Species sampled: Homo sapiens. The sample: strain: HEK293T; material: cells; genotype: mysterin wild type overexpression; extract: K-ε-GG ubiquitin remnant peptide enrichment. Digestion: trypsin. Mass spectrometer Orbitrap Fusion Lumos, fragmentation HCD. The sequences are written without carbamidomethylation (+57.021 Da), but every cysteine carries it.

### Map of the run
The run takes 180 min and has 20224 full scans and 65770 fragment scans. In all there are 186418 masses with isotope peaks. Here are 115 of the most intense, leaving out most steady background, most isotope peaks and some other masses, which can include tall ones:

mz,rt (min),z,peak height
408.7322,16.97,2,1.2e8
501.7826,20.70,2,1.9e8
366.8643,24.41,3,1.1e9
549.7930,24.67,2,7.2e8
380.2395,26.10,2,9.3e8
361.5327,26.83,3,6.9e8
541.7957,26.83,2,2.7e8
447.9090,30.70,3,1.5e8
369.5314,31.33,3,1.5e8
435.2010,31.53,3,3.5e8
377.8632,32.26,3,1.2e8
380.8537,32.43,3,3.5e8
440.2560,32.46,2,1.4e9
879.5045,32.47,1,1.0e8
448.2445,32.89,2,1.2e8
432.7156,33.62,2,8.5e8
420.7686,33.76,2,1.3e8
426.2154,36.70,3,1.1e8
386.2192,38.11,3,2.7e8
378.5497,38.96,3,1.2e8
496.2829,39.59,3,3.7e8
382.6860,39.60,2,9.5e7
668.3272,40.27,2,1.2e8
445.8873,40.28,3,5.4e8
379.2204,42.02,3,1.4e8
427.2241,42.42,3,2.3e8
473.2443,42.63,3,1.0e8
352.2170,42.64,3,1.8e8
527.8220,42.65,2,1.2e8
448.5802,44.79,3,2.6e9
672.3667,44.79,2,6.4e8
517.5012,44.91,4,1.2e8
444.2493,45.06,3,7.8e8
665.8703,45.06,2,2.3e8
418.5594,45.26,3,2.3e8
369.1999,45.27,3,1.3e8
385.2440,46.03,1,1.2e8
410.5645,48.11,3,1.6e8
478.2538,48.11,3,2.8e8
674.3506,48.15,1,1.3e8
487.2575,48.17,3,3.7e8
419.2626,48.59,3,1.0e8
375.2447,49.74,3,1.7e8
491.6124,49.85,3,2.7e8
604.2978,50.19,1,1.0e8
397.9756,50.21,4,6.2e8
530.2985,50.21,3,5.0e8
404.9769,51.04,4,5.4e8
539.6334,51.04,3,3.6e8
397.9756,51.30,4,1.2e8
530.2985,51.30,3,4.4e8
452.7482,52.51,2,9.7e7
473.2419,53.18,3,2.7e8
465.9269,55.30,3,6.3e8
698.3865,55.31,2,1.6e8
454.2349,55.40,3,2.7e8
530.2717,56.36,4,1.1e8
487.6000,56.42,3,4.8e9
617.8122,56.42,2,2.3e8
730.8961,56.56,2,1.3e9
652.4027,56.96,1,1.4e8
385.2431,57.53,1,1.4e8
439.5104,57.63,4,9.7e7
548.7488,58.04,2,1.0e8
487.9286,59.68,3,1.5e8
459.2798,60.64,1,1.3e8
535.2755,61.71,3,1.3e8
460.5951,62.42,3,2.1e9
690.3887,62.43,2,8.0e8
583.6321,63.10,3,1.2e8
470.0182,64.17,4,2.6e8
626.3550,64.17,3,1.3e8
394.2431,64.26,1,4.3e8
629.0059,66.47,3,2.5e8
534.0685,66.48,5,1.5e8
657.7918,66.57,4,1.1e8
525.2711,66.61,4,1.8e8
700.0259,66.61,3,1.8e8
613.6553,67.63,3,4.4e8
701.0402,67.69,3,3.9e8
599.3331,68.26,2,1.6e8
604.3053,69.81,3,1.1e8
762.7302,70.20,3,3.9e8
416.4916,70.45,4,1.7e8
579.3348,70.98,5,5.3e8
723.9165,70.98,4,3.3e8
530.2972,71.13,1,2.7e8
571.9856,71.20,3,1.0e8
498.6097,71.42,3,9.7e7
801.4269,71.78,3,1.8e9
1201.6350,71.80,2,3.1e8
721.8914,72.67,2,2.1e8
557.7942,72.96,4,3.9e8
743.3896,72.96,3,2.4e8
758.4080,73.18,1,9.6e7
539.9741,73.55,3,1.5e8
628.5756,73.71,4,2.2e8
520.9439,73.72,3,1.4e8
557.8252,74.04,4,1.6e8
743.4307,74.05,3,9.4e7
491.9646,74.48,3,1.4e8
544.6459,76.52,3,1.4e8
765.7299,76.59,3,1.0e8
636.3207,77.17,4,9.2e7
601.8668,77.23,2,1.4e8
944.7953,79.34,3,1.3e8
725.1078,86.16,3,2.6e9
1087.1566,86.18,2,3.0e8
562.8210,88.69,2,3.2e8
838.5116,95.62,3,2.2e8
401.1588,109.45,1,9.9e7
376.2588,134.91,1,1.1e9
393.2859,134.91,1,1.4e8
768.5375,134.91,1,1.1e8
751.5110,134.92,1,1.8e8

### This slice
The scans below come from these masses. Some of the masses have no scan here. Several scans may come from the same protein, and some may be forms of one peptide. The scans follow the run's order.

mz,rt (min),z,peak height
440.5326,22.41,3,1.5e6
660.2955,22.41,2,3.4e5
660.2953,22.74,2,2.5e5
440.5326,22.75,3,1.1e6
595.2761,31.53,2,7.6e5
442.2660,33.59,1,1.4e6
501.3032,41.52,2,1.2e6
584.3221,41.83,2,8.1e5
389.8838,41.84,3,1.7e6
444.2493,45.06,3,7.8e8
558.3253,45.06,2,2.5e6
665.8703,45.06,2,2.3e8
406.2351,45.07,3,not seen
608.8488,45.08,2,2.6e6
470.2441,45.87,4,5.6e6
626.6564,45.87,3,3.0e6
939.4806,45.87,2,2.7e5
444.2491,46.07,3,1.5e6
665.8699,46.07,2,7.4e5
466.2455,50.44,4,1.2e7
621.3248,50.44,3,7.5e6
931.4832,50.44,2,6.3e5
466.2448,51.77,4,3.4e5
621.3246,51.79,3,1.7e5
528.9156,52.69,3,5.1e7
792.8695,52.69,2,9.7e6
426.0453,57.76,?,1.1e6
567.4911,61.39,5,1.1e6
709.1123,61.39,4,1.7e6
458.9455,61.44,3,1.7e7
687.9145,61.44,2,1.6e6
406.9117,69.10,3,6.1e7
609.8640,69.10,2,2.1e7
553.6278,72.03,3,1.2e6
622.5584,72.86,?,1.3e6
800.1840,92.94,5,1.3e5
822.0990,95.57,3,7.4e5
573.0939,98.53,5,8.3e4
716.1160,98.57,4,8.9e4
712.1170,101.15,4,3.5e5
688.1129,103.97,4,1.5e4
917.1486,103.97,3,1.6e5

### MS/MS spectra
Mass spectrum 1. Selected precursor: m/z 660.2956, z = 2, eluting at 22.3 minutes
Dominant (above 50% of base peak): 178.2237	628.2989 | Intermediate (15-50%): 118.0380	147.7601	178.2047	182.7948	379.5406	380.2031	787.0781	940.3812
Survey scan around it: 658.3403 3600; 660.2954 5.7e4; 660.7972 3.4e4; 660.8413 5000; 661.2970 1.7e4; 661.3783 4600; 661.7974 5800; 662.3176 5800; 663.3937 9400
Annotation:
380.2031	b2
628.2989	prec-64(2+)
940.3812	y7
Potential peptides:
  K[GG]HSEEM[Oxidation]ICR - 60%
Source protein: E3 ubiquitin-protein ligase RNF213 (RNF213, Q63HN8), if the peptide is right

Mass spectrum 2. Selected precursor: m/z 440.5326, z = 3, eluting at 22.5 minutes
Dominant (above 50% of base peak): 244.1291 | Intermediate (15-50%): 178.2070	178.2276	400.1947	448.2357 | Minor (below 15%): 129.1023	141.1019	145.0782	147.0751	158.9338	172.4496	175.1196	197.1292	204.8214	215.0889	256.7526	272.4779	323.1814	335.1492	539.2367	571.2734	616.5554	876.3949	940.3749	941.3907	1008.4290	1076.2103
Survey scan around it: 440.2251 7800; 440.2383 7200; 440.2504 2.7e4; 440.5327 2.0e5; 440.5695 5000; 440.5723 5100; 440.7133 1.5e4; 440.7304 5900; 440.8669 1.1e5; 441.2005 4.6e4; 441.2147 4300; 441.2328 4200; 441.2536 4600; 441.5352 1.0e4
Annotation:
175.1196	y1
335.1492	y2
448.2357	y3
539.2367	y8(2+)
876.3949	y7-64
940.3749	y7
Potential peptides:
  K[GG]HSEEM[Oxidation]ICR - 99%
Source protein: E3 ubiquitin-protein ligase RNF213 (RNF213, Q63HN8)

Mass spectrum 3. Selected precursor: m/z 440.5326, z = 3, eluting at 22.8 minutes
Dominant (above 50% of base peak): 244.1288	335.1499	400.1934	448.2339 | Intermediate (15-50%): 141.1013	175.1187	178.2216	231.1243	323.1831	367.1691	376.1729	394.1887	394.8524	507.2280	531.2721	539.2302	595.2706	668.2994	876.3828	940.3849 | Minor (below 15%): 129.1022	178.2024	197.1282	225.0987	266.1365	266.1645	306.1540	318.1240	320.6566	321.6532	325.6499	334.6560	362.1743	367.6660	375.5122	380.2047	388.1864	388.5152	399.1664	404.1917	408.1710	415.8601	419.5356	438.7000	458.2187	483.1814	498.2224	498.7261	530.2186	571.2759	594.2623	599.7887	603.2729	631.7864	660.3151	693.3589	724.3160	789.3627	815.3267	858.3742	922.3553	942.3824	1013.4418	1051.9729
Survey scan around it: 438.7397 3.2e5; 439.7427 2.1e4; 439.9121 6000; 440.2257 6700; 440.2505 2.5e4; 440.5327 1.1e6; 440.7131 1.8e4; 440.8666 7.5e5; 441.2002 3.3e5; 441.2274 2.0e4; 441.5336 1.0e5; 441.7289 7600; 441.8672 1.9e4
The same precursor as scan 2 and at about the same time. Shared peaks include that scan's y1, y2, y3, y7 and y8(2+).
Annotation:
175.1187	y1
318.1240	y2-17
335.1499	y2
380.2047	b2
448.2339	y3
483.1814	int HSEE
507.2280	y8-64(2+)
530.2186	y8-18(2+)
531.2721	y4-64
539.2302	y8(2+)
595.2706	y4
660.3151	y5-64
724.3160	y5
789.3627	y6-64
940.3849	y7
1013.4418	y8-64
Potential peptides:
  K[GG]HSEEM[Oxidation]ICR - 99%
Source protein: E3 ubiquitin-protein ligase RNF213 (RNF213, Q63HN8)

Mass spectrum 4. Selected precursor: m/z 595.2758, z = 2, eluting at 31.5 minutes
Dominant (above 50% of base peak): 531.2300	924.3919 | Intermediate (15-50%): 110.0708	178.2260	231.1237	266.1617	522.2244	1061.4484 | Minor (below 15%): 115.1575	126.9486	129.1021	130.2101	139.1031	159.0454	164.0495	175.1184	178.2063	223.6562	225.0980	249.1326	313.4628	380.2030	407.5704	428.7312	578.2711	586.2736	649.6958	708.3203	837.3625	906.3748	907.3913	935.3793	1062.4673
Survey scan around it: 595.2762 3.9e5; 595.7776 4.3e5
Annotation:
110.0708	imm(H)
175.1184	y1
225.0980	int HS
249.1326	b2-17
266.1617	b2
522.2244	y8-18(2+)
531.2300	y8(2+)
586.2736	prec-18(2+)
708.3203	y5
837.3625	y6
906.3748	y7-18
924.3919	y7
1061.4484	y8
Potential peptides:
  KHSEEMICR - 99%
Source protein: E3 ubiquitin-protein ligase RNF213 (RNF213, Q63HN8)

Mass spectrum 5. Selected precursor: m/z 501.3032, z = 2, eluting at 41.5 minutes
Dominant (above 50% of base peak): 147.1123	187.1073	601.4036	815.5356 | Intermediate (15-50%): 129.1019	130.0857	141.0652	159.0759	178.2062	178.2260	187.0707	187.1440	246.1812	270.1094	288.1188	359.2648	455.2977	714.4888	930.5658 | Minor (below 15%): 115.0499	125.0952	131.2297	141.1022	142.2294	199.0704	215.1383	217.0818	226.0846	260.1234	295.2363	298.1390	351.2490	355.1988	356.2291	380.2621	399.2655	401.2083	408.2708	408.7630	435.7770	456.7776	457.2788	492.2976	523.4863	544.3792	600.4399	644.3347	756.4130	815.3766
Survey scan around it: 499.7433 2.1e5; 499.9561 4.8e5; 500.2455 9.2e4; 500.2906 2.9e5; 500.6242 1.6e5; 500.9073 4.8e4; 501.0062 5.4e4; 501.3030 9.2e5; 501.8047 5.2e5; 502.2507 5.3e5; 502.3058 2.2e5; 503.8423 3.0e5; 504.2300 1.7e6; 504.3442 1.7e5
Annotation:
129.1019	y1-18
130.0857	y1-17
147.1123	y1
159.0759	a2
187.0707	b2
187.1440	int TI-28
199.0704	int DT-18
215.1383	int TI
217.0818	int DT
246.1812	y2
260.1234	a3
270.1094	b3-18
288.1188	b3
356.2291	int IK[GG]
359.2648	y3
399.2655	y6-18(2+)
401.2083	b4
408.2708	y6(2+)
455.2977	int K[GG]LV
456.7776	y7-18(2+)
457.2788	int TIK[GG]
492.2976	prec-18(2+)
601.4036	y4
714.4888	y5
815.5356	y6
930.5658	y7
Potential peptides:
  ADTIK[GG]LVK - 99%
Source protein: E3 ubiquitin-protein ligase RNF213 (RNF213, Q63HN8)

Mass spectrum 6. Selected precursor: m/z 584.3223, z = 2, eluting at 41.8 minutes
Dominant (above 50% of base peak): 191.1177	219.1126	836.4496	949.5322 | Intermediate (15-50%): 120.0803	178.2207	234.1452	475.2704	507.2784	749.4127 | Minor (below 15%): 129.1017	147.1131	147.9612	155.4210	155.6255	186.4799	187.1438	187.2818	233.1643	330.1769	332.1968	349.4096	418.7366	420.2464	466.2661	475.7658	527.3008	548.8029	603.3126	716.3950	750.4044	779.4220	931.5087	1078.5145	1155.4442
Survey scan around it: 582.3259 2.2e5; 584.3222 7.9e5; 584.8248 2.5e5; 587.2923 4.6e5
Annotation:
120.0803	imm(F)
129.1017	y1-18
147.1131	y1
191.1177	a2
219.1126	b2
234.1452	y2
330.1769	int SK[GG]
332.1968	b3
420.2464	y4
466.2661	y8-18(2+)
475.2704	y8(2+)
507.2784	y5
548.8029	y9(2+)
749.4127	y6
836.4496	y7
949.5322	y8
Potential peptides:
  AFLSK[GG]SSVSK - 99%
Source protein: E3 ubiquitin-protein ligase RNF213 (RNF213, Q63HN8)

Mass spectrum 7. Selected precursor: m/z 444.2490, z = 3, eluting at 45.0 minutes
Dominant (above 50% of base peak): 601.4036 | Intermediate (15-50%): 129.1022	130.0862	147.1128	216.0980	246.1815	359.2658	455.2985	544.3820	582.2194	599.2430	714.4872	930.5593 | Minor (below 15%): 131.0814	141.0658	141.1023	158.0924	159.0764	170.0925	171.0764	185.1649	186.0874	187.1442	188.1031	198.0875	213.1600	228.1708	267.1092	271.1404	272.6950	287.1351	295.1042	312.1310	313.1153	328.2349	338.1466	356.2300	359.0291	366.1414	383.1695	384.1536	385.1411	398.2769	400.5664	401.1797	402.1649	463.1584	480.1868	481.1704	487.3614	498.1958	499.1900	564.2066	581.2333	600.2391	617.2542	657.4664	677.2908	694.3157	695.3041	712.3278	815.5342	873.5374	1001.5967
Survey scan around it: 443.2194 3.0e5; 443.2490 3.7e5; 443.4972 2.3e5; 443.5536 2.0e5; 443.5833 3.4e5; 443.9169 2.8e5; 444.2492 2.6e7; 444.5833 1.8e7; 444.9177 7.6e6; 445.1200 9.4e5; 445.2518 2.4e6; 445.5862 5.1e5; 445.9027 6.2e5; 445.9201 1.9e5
Compared with scan 5, this peptide measures about 329.13 Da heavier. Recurring here: scan 5's y1, y2, y3, y4, y5, y6 and y7. Shifted by that mass: scan 5's b3 to 617.2542 (b7 here).
Annotation:
129.1022	y1-18
130.0862	y1-17
131.0814	int GT-28
141.0658	int GT-18
147.1128	y1
158.0924	int NA-28
159.0764	int GT
185.1649	int LV-28
186.0874	int NA
188.1031	a3
198.0875	b3-18
213.1600	int LV
216.0980	b3
228.1708	y2-18
246.1815	y2
287.1351	int TNA
312.1310	b4-18
313.1153	b4-17
328.2349	int IK[GG]-28
356.2300	int IK[GG]
359.2658	y3
383.1695	b5-18
384.1536	b5-17
401.1797	b5
402.1649	int TNAD
455.2985	int K[GG]LV
498.1958	b6-18
599.2430	b7-18
601.4036	y4
617.2542	b7
712.3278	b8-18
714.4872	y5
815.5342	y6
930.5593	y7
1001.5967	y8
Potential peptides:
  GGTNADTIK[GG]LVK - 99%
Source protein: E3 ubiquitin-protein ligase RNF213 (RNF213, Q63HN8)

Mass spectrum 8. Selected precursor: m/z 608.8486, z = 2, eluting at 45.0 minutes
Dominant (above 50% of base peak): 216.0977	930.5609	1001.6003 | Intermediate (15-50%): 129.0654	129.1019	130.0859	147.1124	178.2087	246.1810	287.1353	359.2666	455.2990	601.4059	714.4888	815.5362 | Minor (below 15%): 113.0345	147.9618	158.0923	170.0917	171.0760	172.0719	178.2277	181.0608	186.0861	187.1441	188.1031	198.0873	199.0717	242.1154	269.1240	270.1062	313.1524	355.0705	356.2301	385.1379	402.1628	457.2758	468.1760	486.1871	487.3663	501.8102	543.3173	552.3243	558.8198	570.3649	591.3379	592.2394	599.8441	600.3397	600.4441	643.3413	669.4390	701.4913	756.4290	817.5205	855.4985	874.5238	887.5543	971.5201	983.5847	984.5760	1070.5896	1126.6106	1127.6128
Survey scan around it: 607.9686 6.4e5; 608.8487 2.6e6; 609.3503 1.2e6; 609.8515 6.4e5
Compared with scan 7, this peptide measures about 114.04 Da lighter. The peaks in common include scan 7's b3, y1, y2 and y3. Shifted by that mass: scan 7's y4 to 487.3663, y5 to 600.4441, y6 to 701.4913, y8 to 887.5543.
Annotation:
129.1019	y1-18
130.0859	y1-17
147.1124	y1
158.0923	int NA-28
186.0861	int NA
188.1031	a3
198.0873	b3-18
216.0977	b3
246.1810	y2
269.1240	int TNA-18
287.1353	int TNA
359.2666	y3
402.1628	int TNAD
487.3663	y4
543.3173	y10-17(2+)
599.8441	prec-18(2+)
600.3397	prec-17(2+)
600.4441	y5
701.4913	y6
887.5543	y8
971.5201	b10
983.5847	y9-18
984.5760	y9-17
1001.6003	y9
1070.5896	b11
Potential peptides:
  GGTNADTIKLVK - 99%
Source protein: E3 ubiquitin-protein ligase RNF213 (RNF213, Q63HN8)

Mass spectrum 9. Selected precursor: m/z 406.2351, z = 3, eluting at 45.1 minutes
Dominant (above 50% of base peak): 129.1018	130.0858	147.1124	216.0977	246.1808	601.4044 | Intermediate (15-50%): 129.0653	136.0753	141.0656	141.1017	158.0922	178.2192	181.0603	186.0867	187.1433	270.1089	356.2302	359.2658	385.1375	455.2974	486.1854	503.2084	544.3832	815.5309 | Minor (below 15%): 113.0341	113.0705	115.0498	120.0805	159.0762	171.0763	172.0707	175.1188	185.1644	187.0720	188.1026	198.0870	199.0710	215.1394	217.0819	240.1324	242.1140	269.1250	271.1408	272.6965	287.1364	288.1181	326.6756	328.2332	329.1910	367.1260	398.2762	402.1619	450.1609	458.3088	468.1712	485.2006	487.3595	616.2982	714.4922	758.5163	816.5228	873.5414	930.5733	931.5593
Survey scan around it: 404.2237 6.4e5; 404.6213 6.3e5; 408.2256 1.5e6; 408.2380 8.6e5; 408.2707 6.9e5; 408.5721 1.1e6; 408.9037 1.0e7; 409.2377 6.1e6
Same neutral mass as scan 8, at another charge and at about the same time. Shared peaks include that scan's b3, y1, y2, y3 and y4.
Annotation:
115.0498	b2
129.1018	y1-18
130.0858	y1-17
147.1124	y1
188.1026	a3
198.0870	b3-18
216.0977	b3
246.1808	y2
269.1250	int TNA-18
270.1089	int ADT-18
287.1364	int TNA
288.1181	int ADT
359.2658	y3
402.1619	int TNAD
487.3595	y4
816.5228	y7
Potential peptides:
  GGTNADTIKLVK - 95%
Source protein: E3 ubiquitin-protein ligase RNF213 (RNF213, Q63HN8)

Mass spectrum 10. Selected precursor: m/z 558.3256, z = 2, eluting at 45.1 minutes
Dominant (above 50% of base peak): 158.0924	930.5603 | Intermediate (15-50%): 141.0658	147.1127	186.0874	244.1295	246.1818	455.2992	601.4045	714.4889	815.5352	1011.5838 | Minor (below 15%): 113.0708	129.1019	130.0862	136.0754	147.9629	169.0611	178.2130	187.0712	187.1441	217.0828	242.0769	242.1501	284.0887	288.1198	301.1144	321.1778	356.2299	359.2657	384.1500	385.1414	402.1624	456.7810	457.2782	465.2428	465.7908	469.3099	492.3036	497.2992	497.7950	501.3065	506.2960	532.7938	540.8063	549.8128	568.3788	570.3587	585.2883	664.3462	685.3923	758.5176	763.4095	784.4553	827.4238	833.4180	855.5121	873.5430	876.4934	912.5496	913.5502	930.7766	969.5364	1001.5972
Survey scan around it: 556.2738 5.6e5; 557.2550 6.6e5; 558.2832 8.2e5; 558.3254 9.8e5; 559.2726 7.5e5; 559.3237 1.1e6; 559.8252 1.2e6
Compared with scan 5, the neutral mass is about 114.04 Da heavier. The peaks in common include scan 5's y1, y2, y3, y4, y5, y6 and y7. Shifted by that mass: that scan's b2 to 301.1144 (b3 here), b3 to 402.1624 (b4 here).
Annotation:
129.1019	y1-18
130.0862	y1-17
147.1127	y1
158.0924	a2
169.0611	b2-17
186.0874	b2
187.0712	int AD
217.0828	int DT
246.1818	y2
284.0887	b3-17
288.1198	int ADT
301.1144	b3
356.2299	int IK[GG]
359.2657	y3
384.1500	b4-18
402.1624	b4
455.2992	int K[GG]LV
456.7810	y7-18(2+)
457.2782	int TIK[GG]
469.3099	int IK[GG]L
492.3036	y8-18(2+)
501.3065	y8(2+)
549.8128	prec-17(2+)
568.3788	int IK[GG]LV
570.3587	int TIK[GG]L
601.4045	y4
714.4889	y5
815.5352	y6
912.5496	y7-18
913.5502	y7-18 iso1
930.5603	y7
969.5364	b8
1001.5972	y8
Potential peptides:
  NADTIK[GG]LVK - 99%
Source protein: E3 ubiquitin-protein ligase RNF213 (RNF213, Q63HN8)

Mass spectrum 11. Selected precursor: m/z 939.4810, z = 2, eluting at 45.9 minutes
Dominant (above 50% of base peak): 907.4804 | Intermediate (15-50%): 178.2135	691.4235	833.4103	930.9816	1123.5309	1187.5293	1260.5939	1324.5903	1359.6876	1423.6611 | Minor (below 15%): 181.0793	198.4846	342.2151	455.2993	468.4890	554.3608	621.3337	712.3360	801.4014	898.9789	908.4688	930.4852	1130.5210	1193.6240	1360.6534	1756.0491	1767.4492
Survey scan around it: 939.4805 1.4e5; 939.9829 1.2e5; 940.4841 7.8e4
Annotation:
342.2151	int VK[GG]
455.2993	b3
554.3608	b4
621.3337	y5-64
691.4235	b5
712.3360	y13(2+)
801.4014	y14-64(2+)
833.4103	y14(2+)
907.4804	prec-64(2+)
930.4852	prec-18(2+)
930.9816	prec-17(2+)
1123.5309	y11-64
1130.5210	y10
1187.5293	y11
1193.6240	b11
1260.5939	y12-64
1324.5903	y12
1423.6611	y13
Potential peptides:
  LVK[GG]VHGGTTADM[Oxidation]IYSR - 90%
Source protein: E3 ubiquitin-protein ligase RNF213 (RNF213, Q63HN8)

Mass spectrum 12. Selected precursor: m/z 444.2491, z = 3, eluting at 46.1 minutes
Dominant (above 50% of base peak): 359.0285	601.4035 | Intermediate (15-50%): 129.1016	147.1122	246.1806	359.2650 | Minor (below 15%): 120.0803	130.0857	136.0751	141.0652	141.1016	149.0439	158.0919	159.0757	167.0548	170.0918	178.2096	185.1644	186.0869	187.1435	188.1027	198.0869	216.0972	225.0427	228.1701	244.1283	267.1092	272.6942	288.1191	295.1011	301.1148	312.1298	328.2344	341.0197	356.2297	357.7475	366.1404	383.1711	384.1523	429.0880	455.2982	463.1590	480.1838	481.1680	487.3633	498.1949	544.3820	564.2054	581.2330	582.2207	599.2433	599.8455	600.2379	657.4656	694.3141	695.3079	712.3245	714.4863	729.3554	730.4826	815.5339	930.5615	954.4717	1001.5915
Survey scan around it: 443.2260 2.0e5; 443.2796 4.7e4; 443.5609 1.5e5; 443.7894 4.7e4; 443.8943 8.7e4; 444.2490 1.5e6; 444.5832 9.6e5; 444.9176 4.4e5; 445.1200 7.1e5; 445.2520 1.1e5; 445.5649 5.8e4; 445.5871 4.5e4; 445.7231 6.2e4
The same precursor as scan 7. Shared peaks include that scan's y1, y2, y3, y4, y5, y6, y7 and y8.
Annotation:
129.1016	y1-18
130.0857	y1-17
141.0652	int GT-18
147.1122	y1
158.0919	int NA-28
159.0757	int GT
186.0869	int NA
188.1027	a3
198.0869	b3-18
216.0972	b3
228.1701	y2-18
246.1806	y2
288.1191	int ADT
301.1148	int NAD
312.1298	b4-18
328.2344	int IK[GG]-28
356.2297	int IK[GG]
357.7475	y5(2+)
359.2650	y3
383.1711	b5-18
384.1523	b5-17
455.2982	int K[GG]LV
498.1949	b6-18
599.2433	b7-18
599.8455	y10-18(2+)
601.4035	y4
712.3245	b8-18
714.4863	y5
815.5339	y6
930.5615	y7
954.4717	b9-18
1001.5915	y8
Potential peptides:
  GGTNADTIK[GG]LVK - 99%
Source protein: E3 ubiquitin-protein ligase RNF213 (RNF213, Q63HN8)

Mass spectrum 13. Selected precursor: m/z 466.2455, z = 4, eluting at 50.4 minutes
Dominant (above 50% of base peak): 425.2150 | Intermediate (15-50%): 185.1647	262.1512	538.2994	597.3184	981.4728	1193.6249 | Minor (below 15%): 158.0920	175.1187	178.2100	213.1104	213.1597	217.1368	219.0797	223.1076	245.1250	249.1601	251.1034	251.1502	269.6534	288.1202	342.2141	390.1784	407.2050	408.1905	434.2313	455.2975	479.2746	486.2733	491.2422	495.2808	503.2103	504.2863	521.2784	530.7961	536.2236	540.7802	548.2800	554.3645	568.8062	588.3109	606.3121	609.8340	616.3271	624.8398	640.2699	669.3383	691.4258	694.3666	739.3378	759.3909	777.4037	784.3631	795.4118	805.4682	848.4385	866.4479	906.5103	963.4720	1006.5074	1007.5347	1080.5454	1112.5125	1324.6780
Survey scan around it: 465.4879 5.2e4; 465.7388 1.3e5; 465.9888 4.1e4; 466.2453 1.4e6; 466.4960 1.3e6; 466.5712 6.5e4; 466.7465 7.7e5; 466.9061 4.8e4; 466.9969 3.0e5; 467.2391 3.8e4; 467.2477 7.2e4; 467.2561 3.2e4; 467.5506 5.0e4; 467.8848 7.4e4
Compared with scan 11, this peptide measures about 15.99 Da lighter. Recurring here: that scan's b3, b4, b5 and b11.
Annotation:
158.0920	y1-17
175.1187	y1
185.1647	a2
213.1104	y3(2+)
213.1597	b2
223.1076	int YS-28
245.1250	y2-17
251.1034	int YS
262.1512	y2
269.6534	y4(2+)
288.1202	int TAD
342.2141	int VK[GG]
407.2050	y3-18
408.1905	y3-17
425.2150	y3
455.2975	b3
479.2746	int K[GG]VH
495.2808	b9-18(2+)
504.2863	b9(2+)
521.2784	y4-17
530.7961	b10-18(2+)
538.2994	y4
554.3645	b4
588.3109	b11-18(2+)
597.3184	b11(2+)
669.3383	y5
691.4258	b5
784.3631	y6
805.4682	b7
906.5103	b8
1193.6249	b11
1324.6780	b12
Potential peptides:
  LVK[GG]VHGGTTADMIYSR - 99%
Source protein: E3 ubiquitin-protein ligase RNF213 (RNF213, Q63HN8)

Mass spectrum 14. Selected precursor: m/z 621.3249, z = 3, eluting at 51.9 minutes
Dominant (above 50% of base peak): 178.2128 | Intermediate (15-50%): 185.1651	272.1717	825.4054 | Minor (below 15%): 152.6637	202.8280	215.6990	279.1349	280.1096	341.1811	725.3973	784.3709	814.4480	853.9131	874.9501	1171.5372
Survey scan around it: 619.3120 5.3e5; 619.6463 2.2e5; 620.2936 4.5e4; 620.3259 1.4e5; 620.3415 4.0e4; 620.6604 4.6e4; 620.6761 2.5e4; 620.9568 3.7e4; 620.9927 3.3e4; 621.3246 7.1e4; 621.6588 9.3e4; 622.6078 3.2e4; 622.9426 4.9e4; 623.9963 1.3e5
Annotation:
185.1651	a2
784.3709	y6
825.4054	y14(2+)
874.9501	y15(2+)
1171.5372	y11
Potential peptides:
  LVK[GG]VHGGTTADMIYSR - 90%
Source protein: E3 ubiquitin-protein ligase RNF213 (RNF213, Q63HN8)

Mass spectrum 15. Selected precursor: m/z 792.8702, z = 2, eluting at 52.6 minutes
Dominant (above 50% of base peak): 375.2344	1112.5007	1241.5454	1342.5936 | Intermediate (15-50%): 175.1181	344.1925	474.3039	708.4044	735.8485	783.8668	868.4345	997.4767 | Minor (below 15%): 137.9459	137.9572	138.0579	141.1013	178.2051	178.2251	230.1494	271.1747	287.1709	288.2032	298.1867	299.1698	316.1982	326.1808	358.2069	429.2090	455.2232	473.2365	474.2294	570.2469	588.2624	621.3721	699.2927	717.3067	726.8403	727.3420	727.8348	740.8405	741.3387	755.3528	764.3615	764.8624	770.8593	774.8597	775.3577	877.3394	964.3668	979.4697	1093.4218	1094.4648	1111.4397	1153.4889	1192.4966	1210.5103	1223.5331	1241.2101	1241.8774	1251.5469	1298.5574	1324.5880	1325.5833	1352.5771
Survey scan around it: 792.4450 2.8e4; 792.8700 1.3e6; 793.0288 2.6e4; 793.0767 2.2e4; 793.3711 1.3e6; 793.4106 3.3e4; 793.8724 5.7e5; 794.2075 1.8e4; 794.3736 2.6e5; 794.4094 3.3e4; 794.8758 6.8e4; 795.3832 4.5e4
Annotation:
175.1181	y1
271.1747	y2-17
288.2032	y2
316.1982	a2
326.1808	b2-18
344.1925	b2
358.2069	y3-17
375.2344	y3
455.2232	b3-18
473.2365	b3
474.3039	y4
570.2469	b4-18
588.2624	b4
621.3721	y5
699.2927	b5-18
708.4044	y6
717.3067	b5
783.8668	prec-18(2+)
868.4345	y7
877.3394	b6
964.3668	b7
979.4697	y8-18
997.4767	y8
1093.4218	b8-18
1111.4397	b8
1112.5007	y9
1192.4966	b9-18
1210.5103	b9
1223.5331	y10-18
1241.5454	y10
1324.5880	y11-18
1325.5833	y11-18 iso1
1342.5936	y11
Potential peptides:
  K[GG]TEDECSFVSLR - 99%
Source protein: E3 ubiquitin-protein ligase RNF213 (RNF213, Q63HN8)

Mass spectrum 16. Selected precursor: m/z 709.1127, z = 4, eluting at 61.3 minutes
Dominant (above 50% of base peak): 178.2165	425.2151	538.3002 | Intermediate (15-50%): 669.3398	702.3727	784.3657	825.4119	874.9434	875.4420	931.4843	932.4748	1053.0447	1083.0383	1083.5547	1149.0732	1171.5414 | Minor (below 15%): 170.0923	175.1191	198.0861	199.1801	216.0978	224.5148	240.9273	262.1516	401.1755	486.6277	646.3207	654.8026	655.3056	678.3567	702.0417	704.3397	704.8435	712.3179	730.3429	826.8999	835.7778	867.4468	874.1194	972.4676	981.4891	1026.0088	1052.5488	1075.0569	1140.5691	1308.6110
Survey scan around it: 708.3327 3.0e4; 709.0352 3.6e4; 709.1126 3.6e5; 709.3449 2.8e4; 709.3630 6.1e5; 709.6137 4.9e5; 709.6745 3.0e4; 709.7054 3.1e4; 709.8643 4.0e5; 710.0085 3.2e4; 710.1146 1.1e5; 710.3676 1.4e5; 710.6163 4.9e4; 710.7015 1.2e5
Compared with scan 13, the neutral mass is about 971.47 Da heavier. Recurring here: scan 13's y1, y2, y3, y4, y5 and y6. Shifted by that mass, divided by the ion's charge: that scan's b11(2+) to 1083.0383 (b20(2+) here).
Annotation:
175.1191	y1
198.0861	b3-18
216.0978	b3
262.1516	y2
401.1755	b5
425.2151	y3
538.3002	y4
654.8026	y12(2+)
669.3398	y5
702.0417	y17(3+)
702.3727	y17(3+) iso1
704.3397	y13(2+)
704.8435	y13(2+) iso1
712.3179	b8-18
730.3429	b8
784.3657	y6
825.4119	y14(2+)
874.9434	y15(2+)
875.4420	y15(2+) iso1
931.4843	y16(2+)
972.4676	b9
1052.5488	y17(2+)
1053.0447	y17(2+) iso1
1083.0383	b20(2+)
1171.5414	y11
1308.6110	y12
Potential peptides:
  GGTNADTIK[GG]LVK[GG]VHGGTTADMIYSR - 90%
Source protein: E3 ubiquitin-protein ligase RNF213 (RNF213, Q63HN8)

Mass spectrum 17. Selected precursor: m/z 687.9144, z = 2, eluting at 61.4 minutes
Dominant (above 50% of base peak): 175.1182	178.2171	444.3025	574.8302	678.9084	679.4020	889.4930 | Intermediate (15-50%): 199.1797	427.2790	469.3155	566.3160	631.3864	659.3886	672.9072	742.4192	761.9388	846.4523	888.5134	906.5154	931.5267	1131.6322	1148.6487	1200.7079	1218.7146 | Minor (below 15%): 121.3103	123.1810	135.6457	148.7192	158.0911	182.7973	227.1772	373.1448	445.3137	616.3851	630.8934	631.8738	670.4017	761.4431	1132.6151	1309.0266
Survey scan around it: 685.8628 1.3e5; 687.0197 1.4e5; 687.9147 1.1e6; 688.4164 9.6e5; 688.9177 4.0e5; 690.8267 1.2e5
Annotation:
158.0911	y1-17
175.1182	y1
199.1797	a2
227.1772	b2
427.2790	y3-17
444.3025	y3
469.3155	b3
566.3160	y8-17(2+)
574.8302	y8(2+)
616.3851	b4
678.9084	prec-18(2+)
679.4020	prec-17(2+)
742.4192	y6-17
888.5134	y7-18
889.4930	y7-17
906.5154	y7
931.5267	b7
1131.6322	y8-17
1148.6487	y8
1200.7079	b9
Potential peptides:
  LIK[GG]FLSDLRR - 99%
Source protein: E3 ubiquitin-protein ligase RNF213 (RNF213, Q63HN8)

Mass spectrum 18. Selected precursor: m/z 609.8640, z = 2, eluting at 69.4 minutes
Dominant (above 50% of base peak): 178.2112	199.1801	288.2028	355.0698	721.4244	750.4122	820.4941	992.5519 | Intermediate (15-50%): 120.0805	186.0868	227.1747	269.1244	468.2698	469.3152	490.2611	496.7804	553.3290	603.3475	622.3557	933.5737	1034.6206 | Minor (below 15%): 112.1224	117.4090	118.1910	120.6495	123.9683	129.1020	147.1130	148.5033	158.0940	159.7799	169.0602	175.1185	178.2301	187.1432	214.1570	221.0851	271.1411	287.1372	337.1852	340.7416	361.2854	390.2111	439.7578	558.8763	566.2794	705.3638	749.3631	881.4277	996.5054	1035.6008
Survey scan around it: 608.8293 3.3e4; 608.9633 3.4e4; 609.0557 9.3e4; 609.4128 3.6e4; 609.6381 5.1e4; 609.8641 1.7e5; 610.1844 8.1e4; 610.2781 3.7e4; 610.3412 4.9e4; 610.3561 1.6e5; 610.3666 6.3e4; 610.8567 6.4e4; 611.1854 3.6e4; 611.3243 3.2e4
Against scan 17, the neutral mass is about 156.10 Da lighter. Shared peaks include scan 17's b2, b3 and y1. Moved by the same mass, divided by the ion's charge: that scan's y3 to 288.2028 (y2 here), y7 to 750.4122 (y6 here), y8 to 992.5519 (y7 here), y8(2+) to 496.7804 (y7(2+) here).
Annotation:
120.0805	imm(F)
158.0940	y1-17
175.1185	y1
199.1801	a2
227.1747	b2
288.2028	y2
390.2111	int K[GG]F
469.3152	b3
490.2611	y4
496.7804	y7(2+)
553.3290	y8(2+)
603.3475	y5
750.4122	y6
992.5519	y7
Potential peptides:
  LIK[GG]FLSDLR - 99%
Source protein: E3 ubiquitin-protein ligase RNF213 (RNF213, Q63HN8)
Probable second peptide in the scan: GQTLVVQFTVK (2+), giving y1 147.1130, b2 186.0868, b3 287.1372, y5 622.3557, y6 721.4244, y7 820.4941, y8 933.5737, y9 1034.6206

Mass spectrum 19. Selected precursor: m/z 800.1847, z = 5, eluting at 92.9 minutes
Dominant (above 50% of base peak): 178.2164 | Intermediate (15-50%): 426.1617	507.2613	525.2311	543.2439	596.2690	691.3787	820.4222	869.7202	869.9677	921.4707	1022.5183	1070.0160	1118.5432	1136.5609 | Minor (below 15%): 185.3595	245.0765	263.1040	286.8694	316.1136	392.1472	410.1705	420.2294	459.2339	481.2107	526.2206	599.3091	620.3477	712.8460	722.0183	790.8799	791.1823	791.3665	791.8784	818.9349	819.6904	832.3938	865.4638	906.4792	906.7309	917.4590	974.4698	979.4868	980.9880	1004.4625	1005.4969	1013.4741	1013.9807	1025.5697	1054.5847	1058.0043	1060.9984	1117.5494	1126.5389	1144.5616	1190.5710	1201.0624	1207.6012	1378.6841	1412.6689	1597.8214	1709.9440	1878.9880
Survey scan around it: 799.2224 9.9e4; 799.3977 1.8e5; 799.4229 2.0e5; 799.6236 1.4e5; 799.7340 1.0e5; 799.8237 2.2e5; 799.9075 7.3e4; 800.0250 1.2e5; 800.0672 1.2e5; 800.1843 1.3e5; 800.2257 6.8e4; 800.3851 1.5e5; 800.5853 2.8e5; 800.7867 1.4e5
Annotation:
245.0765	int DE
263.1040	int FD
316.1136	int DEA
392.1472	int FDE
410.1705	int FFD
420.2294	y3
426.1617	b4-18
507.2613	y4
525.2311	b5-18
526.2206	b5-17
543.2439	b5
596.2690	b6-18
620.3477	y5
691.3787	y6
790.8799	y14-18(2+)
791.3665	y14-17(2+)
820.4222	y7
832.3938	b8
921.4707	y8
1004.4625	b17-18(2+)
1005.4969	y9-17
1013.4741	b17(2+)
1013.9807	b17(2+) iso1
1022.5183	y9
1060.9984	b18-18(2+)
1070.0160	b18(2+)
1117.5494	b19-18(2+)
1118.5432	y10-18
1126.5389	b19(2+)
1136.5609	y10
1190.5710	y11-17
1207.6012	y11
Potential peptides:
  EAENVAFANK[GG]DQHQLDTILFFDEANTTEAISCIK - 90%
Source protein: E3 ubiquitin-protein ligase RNF213 (RNF213, Q63HN8)

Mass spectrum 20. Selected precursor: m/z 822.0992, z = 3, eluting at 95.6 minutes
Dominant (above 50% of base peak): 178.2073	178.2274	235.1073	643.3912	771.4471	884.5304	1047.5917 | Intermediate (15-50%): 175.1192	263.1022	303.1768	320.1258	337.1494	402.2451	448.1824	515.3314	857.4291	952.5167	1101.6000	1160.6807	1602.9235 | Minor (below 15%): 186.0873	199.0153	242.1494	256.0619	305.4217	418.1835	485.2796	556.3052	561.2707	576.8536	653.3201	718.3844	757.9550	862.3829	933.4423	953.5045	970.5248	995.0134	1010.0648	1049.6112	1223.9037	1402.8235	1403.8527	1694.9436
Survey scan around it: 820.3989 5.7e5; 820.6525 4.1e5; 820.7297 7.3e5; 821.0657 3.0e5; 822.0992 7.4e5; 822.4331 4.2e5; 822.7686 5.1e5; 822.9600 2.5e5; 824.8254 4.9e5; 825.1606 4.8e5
Annotation:
175.1192	y1
186.0873	int GQ
235.1073	a2
242.1494	int QL
263.1022	b2
303.1768	y2
320.1258	b3
402.2451	y3
448.1824	b4
515.3314	y4
561.2707	b5
643.3912	y5
771.4471	y6
862.3829	b8
884.5304	y7
933.4423	b9
952.5167	y15(2+)
1047.5917	y8
1101.6000	y18(2+)
1160.6807	y9
1402.8235	y10
1602.9235	y12
Potential peptides:
  DFGQLSDVAEK[GG]LYIQQIVQR - 99%
Source protein: E3 ubiquitin-protein ligase RNF213 (RNF213, Q63HN8)

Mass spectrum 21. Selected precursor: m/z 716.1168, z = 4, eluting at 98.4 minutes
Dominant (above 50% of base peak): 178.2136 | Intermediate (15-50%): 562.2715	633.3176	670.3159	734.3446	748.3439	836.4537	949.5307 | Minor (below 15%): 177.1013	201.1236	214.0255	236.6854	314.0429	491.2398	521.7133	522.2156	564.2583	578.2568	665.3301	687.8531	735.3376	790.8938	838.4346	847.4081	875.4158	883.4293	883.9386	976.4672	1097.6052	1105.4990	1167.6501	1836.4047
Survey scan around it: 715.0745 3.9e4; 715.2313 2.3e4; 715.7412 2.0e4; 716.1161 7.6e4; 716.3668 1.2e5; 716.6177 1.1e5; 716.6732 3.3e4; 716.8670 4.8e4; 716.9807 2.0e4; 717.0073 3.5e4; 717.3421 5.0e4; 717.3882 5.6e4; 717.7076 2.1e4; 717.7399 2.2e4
Annotation:
521.7133	b8(2+)
522.2156	b8(2+) iso1
578.2568	b9(2+)
670.3159	b11(2+)
734.3446	b12(2+)
790.8938	b13(2+)
836.4537	y7
883.4293	b15(2+)
883.9386	b15(2+) iso1
949.5307	y8
1167.6501	y10
Potential peptides:
  WFHEHSAM[Oxidation]LLAQLNAFLSK[GG]SSVSK - 85%
Source protein: E3 ubiquitin-protein ligase RNF213 (RNF213, Q63HN8)

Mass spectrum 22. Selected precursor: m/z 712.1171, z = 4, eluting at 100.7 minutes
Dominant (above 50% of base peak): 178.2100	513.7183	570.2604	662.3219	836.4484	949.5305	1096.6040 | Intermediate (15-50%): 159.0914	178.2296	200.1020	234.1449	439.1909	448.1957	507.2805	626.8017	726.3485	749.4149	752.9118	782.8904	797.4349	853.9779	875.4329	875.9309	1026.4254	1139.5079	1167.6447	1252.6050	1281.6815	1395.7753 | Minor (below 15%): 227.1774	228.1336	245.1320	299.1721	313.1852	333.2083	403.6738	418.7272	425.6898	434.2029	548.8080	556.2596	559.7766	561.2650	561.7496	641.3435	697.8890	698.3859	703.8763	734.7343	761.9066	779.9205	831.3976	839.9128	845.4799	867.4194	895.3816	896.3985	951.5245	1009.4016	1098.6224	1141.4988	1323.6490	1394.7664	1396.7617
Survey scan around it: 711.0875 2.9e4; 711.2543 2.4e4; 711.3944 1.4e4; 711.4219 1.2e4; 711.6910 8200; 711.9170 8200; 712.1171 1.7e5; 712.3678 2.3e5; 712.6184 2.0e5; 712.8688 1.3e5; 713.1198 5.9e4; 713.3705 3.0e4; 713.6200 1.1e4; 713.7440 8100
Compared with scan 21, this peptide measures about 16.00 Da lighter. Recurring here: that scan's y7, y8 and y10. Moved by the same mass, divided by the ion's charge: that scan's b8(2+) to 513.7183, b9(2+) to 570.2604, b11(2+) to 662.3219, b12(2+) to 726.3485, b13(2+) to 782.8904.
Annotation:
159.0914	imm(W)
200.1020	int AQ
227.1774	int LL
228.1336	int LN
234.1449	y2
245.1320	int ML
299.1721	int LNA
313.1852	int LAQ
333.2083	y3
403.6738	b6-18(2+)
418.7272	y7(2+)
439.1909	b7-18(2+)
448.1957	b7(2+)
507.2805	y5
513.7183	b8(2+)
548.8080	y9(2+)
570.2604	b9(2+)
626.8017	b10(2+)
641.3435	y11(2+)
662.3219	b11(2+)
697.8890	y12(2+)
698.3859	y12(2+) iso1
726.3485	b12(2+)
749.4149	y6
752.9118	y13-18(2+)
761.9066	y13(2+)
782.8904	b13(2+)
797.4349	y14(2+)
831.3976	b14-17(2+)
836.4484	y7
839.9128	b14(2+)
853.9779	y15(2+)
875.4329	b15(2+)
875.9309	b15(2+) iso1
895.3816	b7
949.5305	y8
1026.4254	b8
1096.6040	y9
1139.5079	b9
1167.6447	y10
1252.6050	b10
1281.6815	y11
1323.6490	b11
1394.7664	y12
1395.7753	y12 iso1
Potential peptides:
  WFHEHSAMLLAQLNAFLSK[GG]SSVSK - 99%
Source protein: E3 ubiquitin-protein ligase RNF213 (RNF213, Q63HN8)

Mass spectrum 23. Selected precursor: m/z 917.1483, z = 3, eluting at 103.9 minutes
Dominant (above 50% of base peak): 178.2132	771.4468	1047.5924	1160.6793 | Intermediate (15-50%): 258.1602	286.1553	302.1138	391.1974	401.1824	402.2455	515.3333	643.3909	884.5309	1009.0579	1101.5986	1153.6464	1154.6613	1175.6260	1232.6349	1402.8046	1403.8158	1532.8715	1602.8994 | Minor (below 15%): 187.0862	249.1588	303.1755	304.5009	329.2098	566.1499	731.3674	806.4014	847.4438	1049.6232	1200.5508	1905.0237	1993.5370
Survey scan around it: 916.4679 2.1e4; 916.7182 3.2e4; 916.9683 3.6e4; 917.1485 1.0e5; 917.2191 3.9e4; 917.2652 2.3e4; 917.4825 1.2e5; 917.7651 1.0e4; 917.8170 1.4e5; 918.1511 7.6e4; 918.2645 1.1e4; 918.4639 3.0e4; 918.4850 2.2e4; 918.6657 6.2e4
Compared with scan 20, this peptide measures about 285.15 Da heavier. Shared peaks include that scan's y5, y6, y7, y8, y9, y10, y12 and y18(2+).
Annotation:
258.1602	a2
286.1553	b2
302.1138	int WD
303.1755	y2
401.1824	b3
402.2455	y3
515.3333	y4
643.3909	y5
771.4468	y6
884.5309	y7
1009.0579	y16(2+)
1047.5924	y8
1101.5986	y18(2+)
1160.6793	y9
1232.6349	y20(2+)
1402.8046	y10
1403.8158	y10 iso1
1602.8994	y12
Potential peptides:
  VWDFGQLSDVAEK[GG]LYIQQIVQR - 99%
Source protein: E3 ubiquitin-protein ligase RNF213 (RNF213, Q63HN8)

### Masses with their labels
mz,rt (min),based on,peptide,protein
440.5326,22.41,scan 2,K[GG]HSEEM[Oxidation]ICR,RNF213
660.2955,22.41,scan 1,K[GG]HSEEM[Oxidation]ICR (uncertain),"RNF213, if the peptide is right"
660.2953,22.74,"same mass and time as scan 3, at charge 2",K[GG]HSEEM[Oxidation]ICR,RNF213
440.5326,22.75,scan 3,K[GG]HSEEM[Oxidation]ICR,RNF213
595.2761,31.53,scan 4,KHSEEMICR,RNF213
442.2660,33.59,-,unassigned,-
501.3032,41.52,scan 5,ADTIK[GG]LVK,RNF213
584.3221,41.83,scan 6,AFLSK[GG]SSVSK,RNF213
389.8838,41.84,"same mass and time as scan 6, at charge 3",AFLSK[GG]SSVSK,RNF213
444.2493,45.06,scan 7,GGTNADTIK[GG]LVK,RNF213
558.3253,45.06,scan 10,NADTIK[GG]LVK,RNF213
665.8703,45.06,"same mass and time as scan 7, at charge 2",GGTNADTIK[GG]LVK,RNF213
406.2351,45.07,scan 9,GGTNADTIKLVK,RNF213
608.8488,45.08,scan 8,GGTNADTIKLVK,RNF213
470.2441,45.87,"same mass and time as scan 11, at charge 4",LVK[GG]VHGGTTADM[Oxidation]IYSR,RNF213
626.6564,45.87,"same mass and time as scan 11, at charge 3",LVK[GG]VHGGTTADM[Oxidation]IYSR,RNF213
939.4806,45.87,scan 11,LVK[GG]VHGGTTADM[Oxidation]IYSR,RNF213
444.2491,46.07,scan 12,GGTNADTIK[GG]LVK,RNF213
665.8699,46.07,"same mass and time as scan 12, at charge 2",GGTNADTIK[GG]LVK,RNF213
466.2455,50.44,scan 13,LVK[GG]VHGGTTADMIYSR,RNF213
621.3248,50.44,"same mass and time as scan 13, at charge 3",LVK[GG]VHGGTTADMIYSR,RNF213
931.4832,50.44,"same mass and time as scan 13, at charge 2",LVK[GG]VHGGTTADMIYSR,RNF213
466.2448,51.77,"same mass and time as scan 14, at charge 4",LVK[GG]VHGGTTADMIYSR,RNF213
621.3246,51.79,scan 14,LVK[GG]VHGGTTADMIYSR,RNF213
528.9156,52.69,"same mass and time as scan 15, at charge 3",K[GG]TEDECSFVSLR,RNF213
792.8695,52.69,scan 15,K[GG]TEDECSFVSLR,RNF213
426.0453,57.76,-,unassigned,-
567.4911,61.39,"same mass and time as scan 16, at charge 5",GGTNADTIK[GG]LVK[GG]VHGGTTADMIYSR,RNF213
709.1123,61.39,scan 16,GGTNADTIK[GG]LVK[GG]VHGGTTADMIYSR,RNF213
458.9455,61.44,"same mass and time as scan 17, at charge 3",LIK[GG]FLSDLRR,RNF213
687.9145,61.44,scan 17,LIK[GG]FLSDLRR,RNF213
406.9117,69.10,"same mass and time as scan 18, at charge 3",LIK[GG]FLSDLR,RNF213
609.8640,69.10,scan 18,LIK[GG]FLSDLR,RNF213
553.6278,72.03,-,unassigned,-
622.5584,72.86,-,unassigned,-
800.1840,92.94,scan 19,EAENVAFANK[GG]DQHQLDTILFFDEANTTEAISCIK,RNF213
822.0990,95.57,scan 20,DFGQLSDVAEK[GG]LYIQQIVQR,RNF213
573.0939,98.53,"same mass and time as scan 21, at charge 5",WFHEHSAM[Oxidation]LLAQLNAFLSK[GG]SSVSK,RNF213
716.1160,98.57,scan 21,WFHEHSAM[Oxidation]LLAQLNAFLSK[GG]SSVSK,RNF213
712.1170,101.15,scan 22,WFHEHSAMLLAQLNAFLSK[GG]SSVSK,RNF213
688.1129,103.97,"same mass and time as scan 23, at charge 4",VWDFGQLSDVAEK[GG]LYIQQIVQR,RNF213
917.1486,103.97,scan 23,VWDFGQLSDVAEK[GG]LYIQQIVQR,RNF213

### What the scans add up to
- Scans 2, 3, 4, 5, 6, 7, 8, 9, 10, 11, 12, 13, 14, 15, 16, 17, 18, 19, 20, 21, 22 and 23: 14 peptides of E3 ubiquitin-protein ligase RNF213 (RNF213, Q63HN8). These scans cover residues 2429-2463, 2466-2499, 2529-2537, 2579-2600, 2628-2639 and 2650-2673 of its 5207 residues. Scan 1 may belong here too.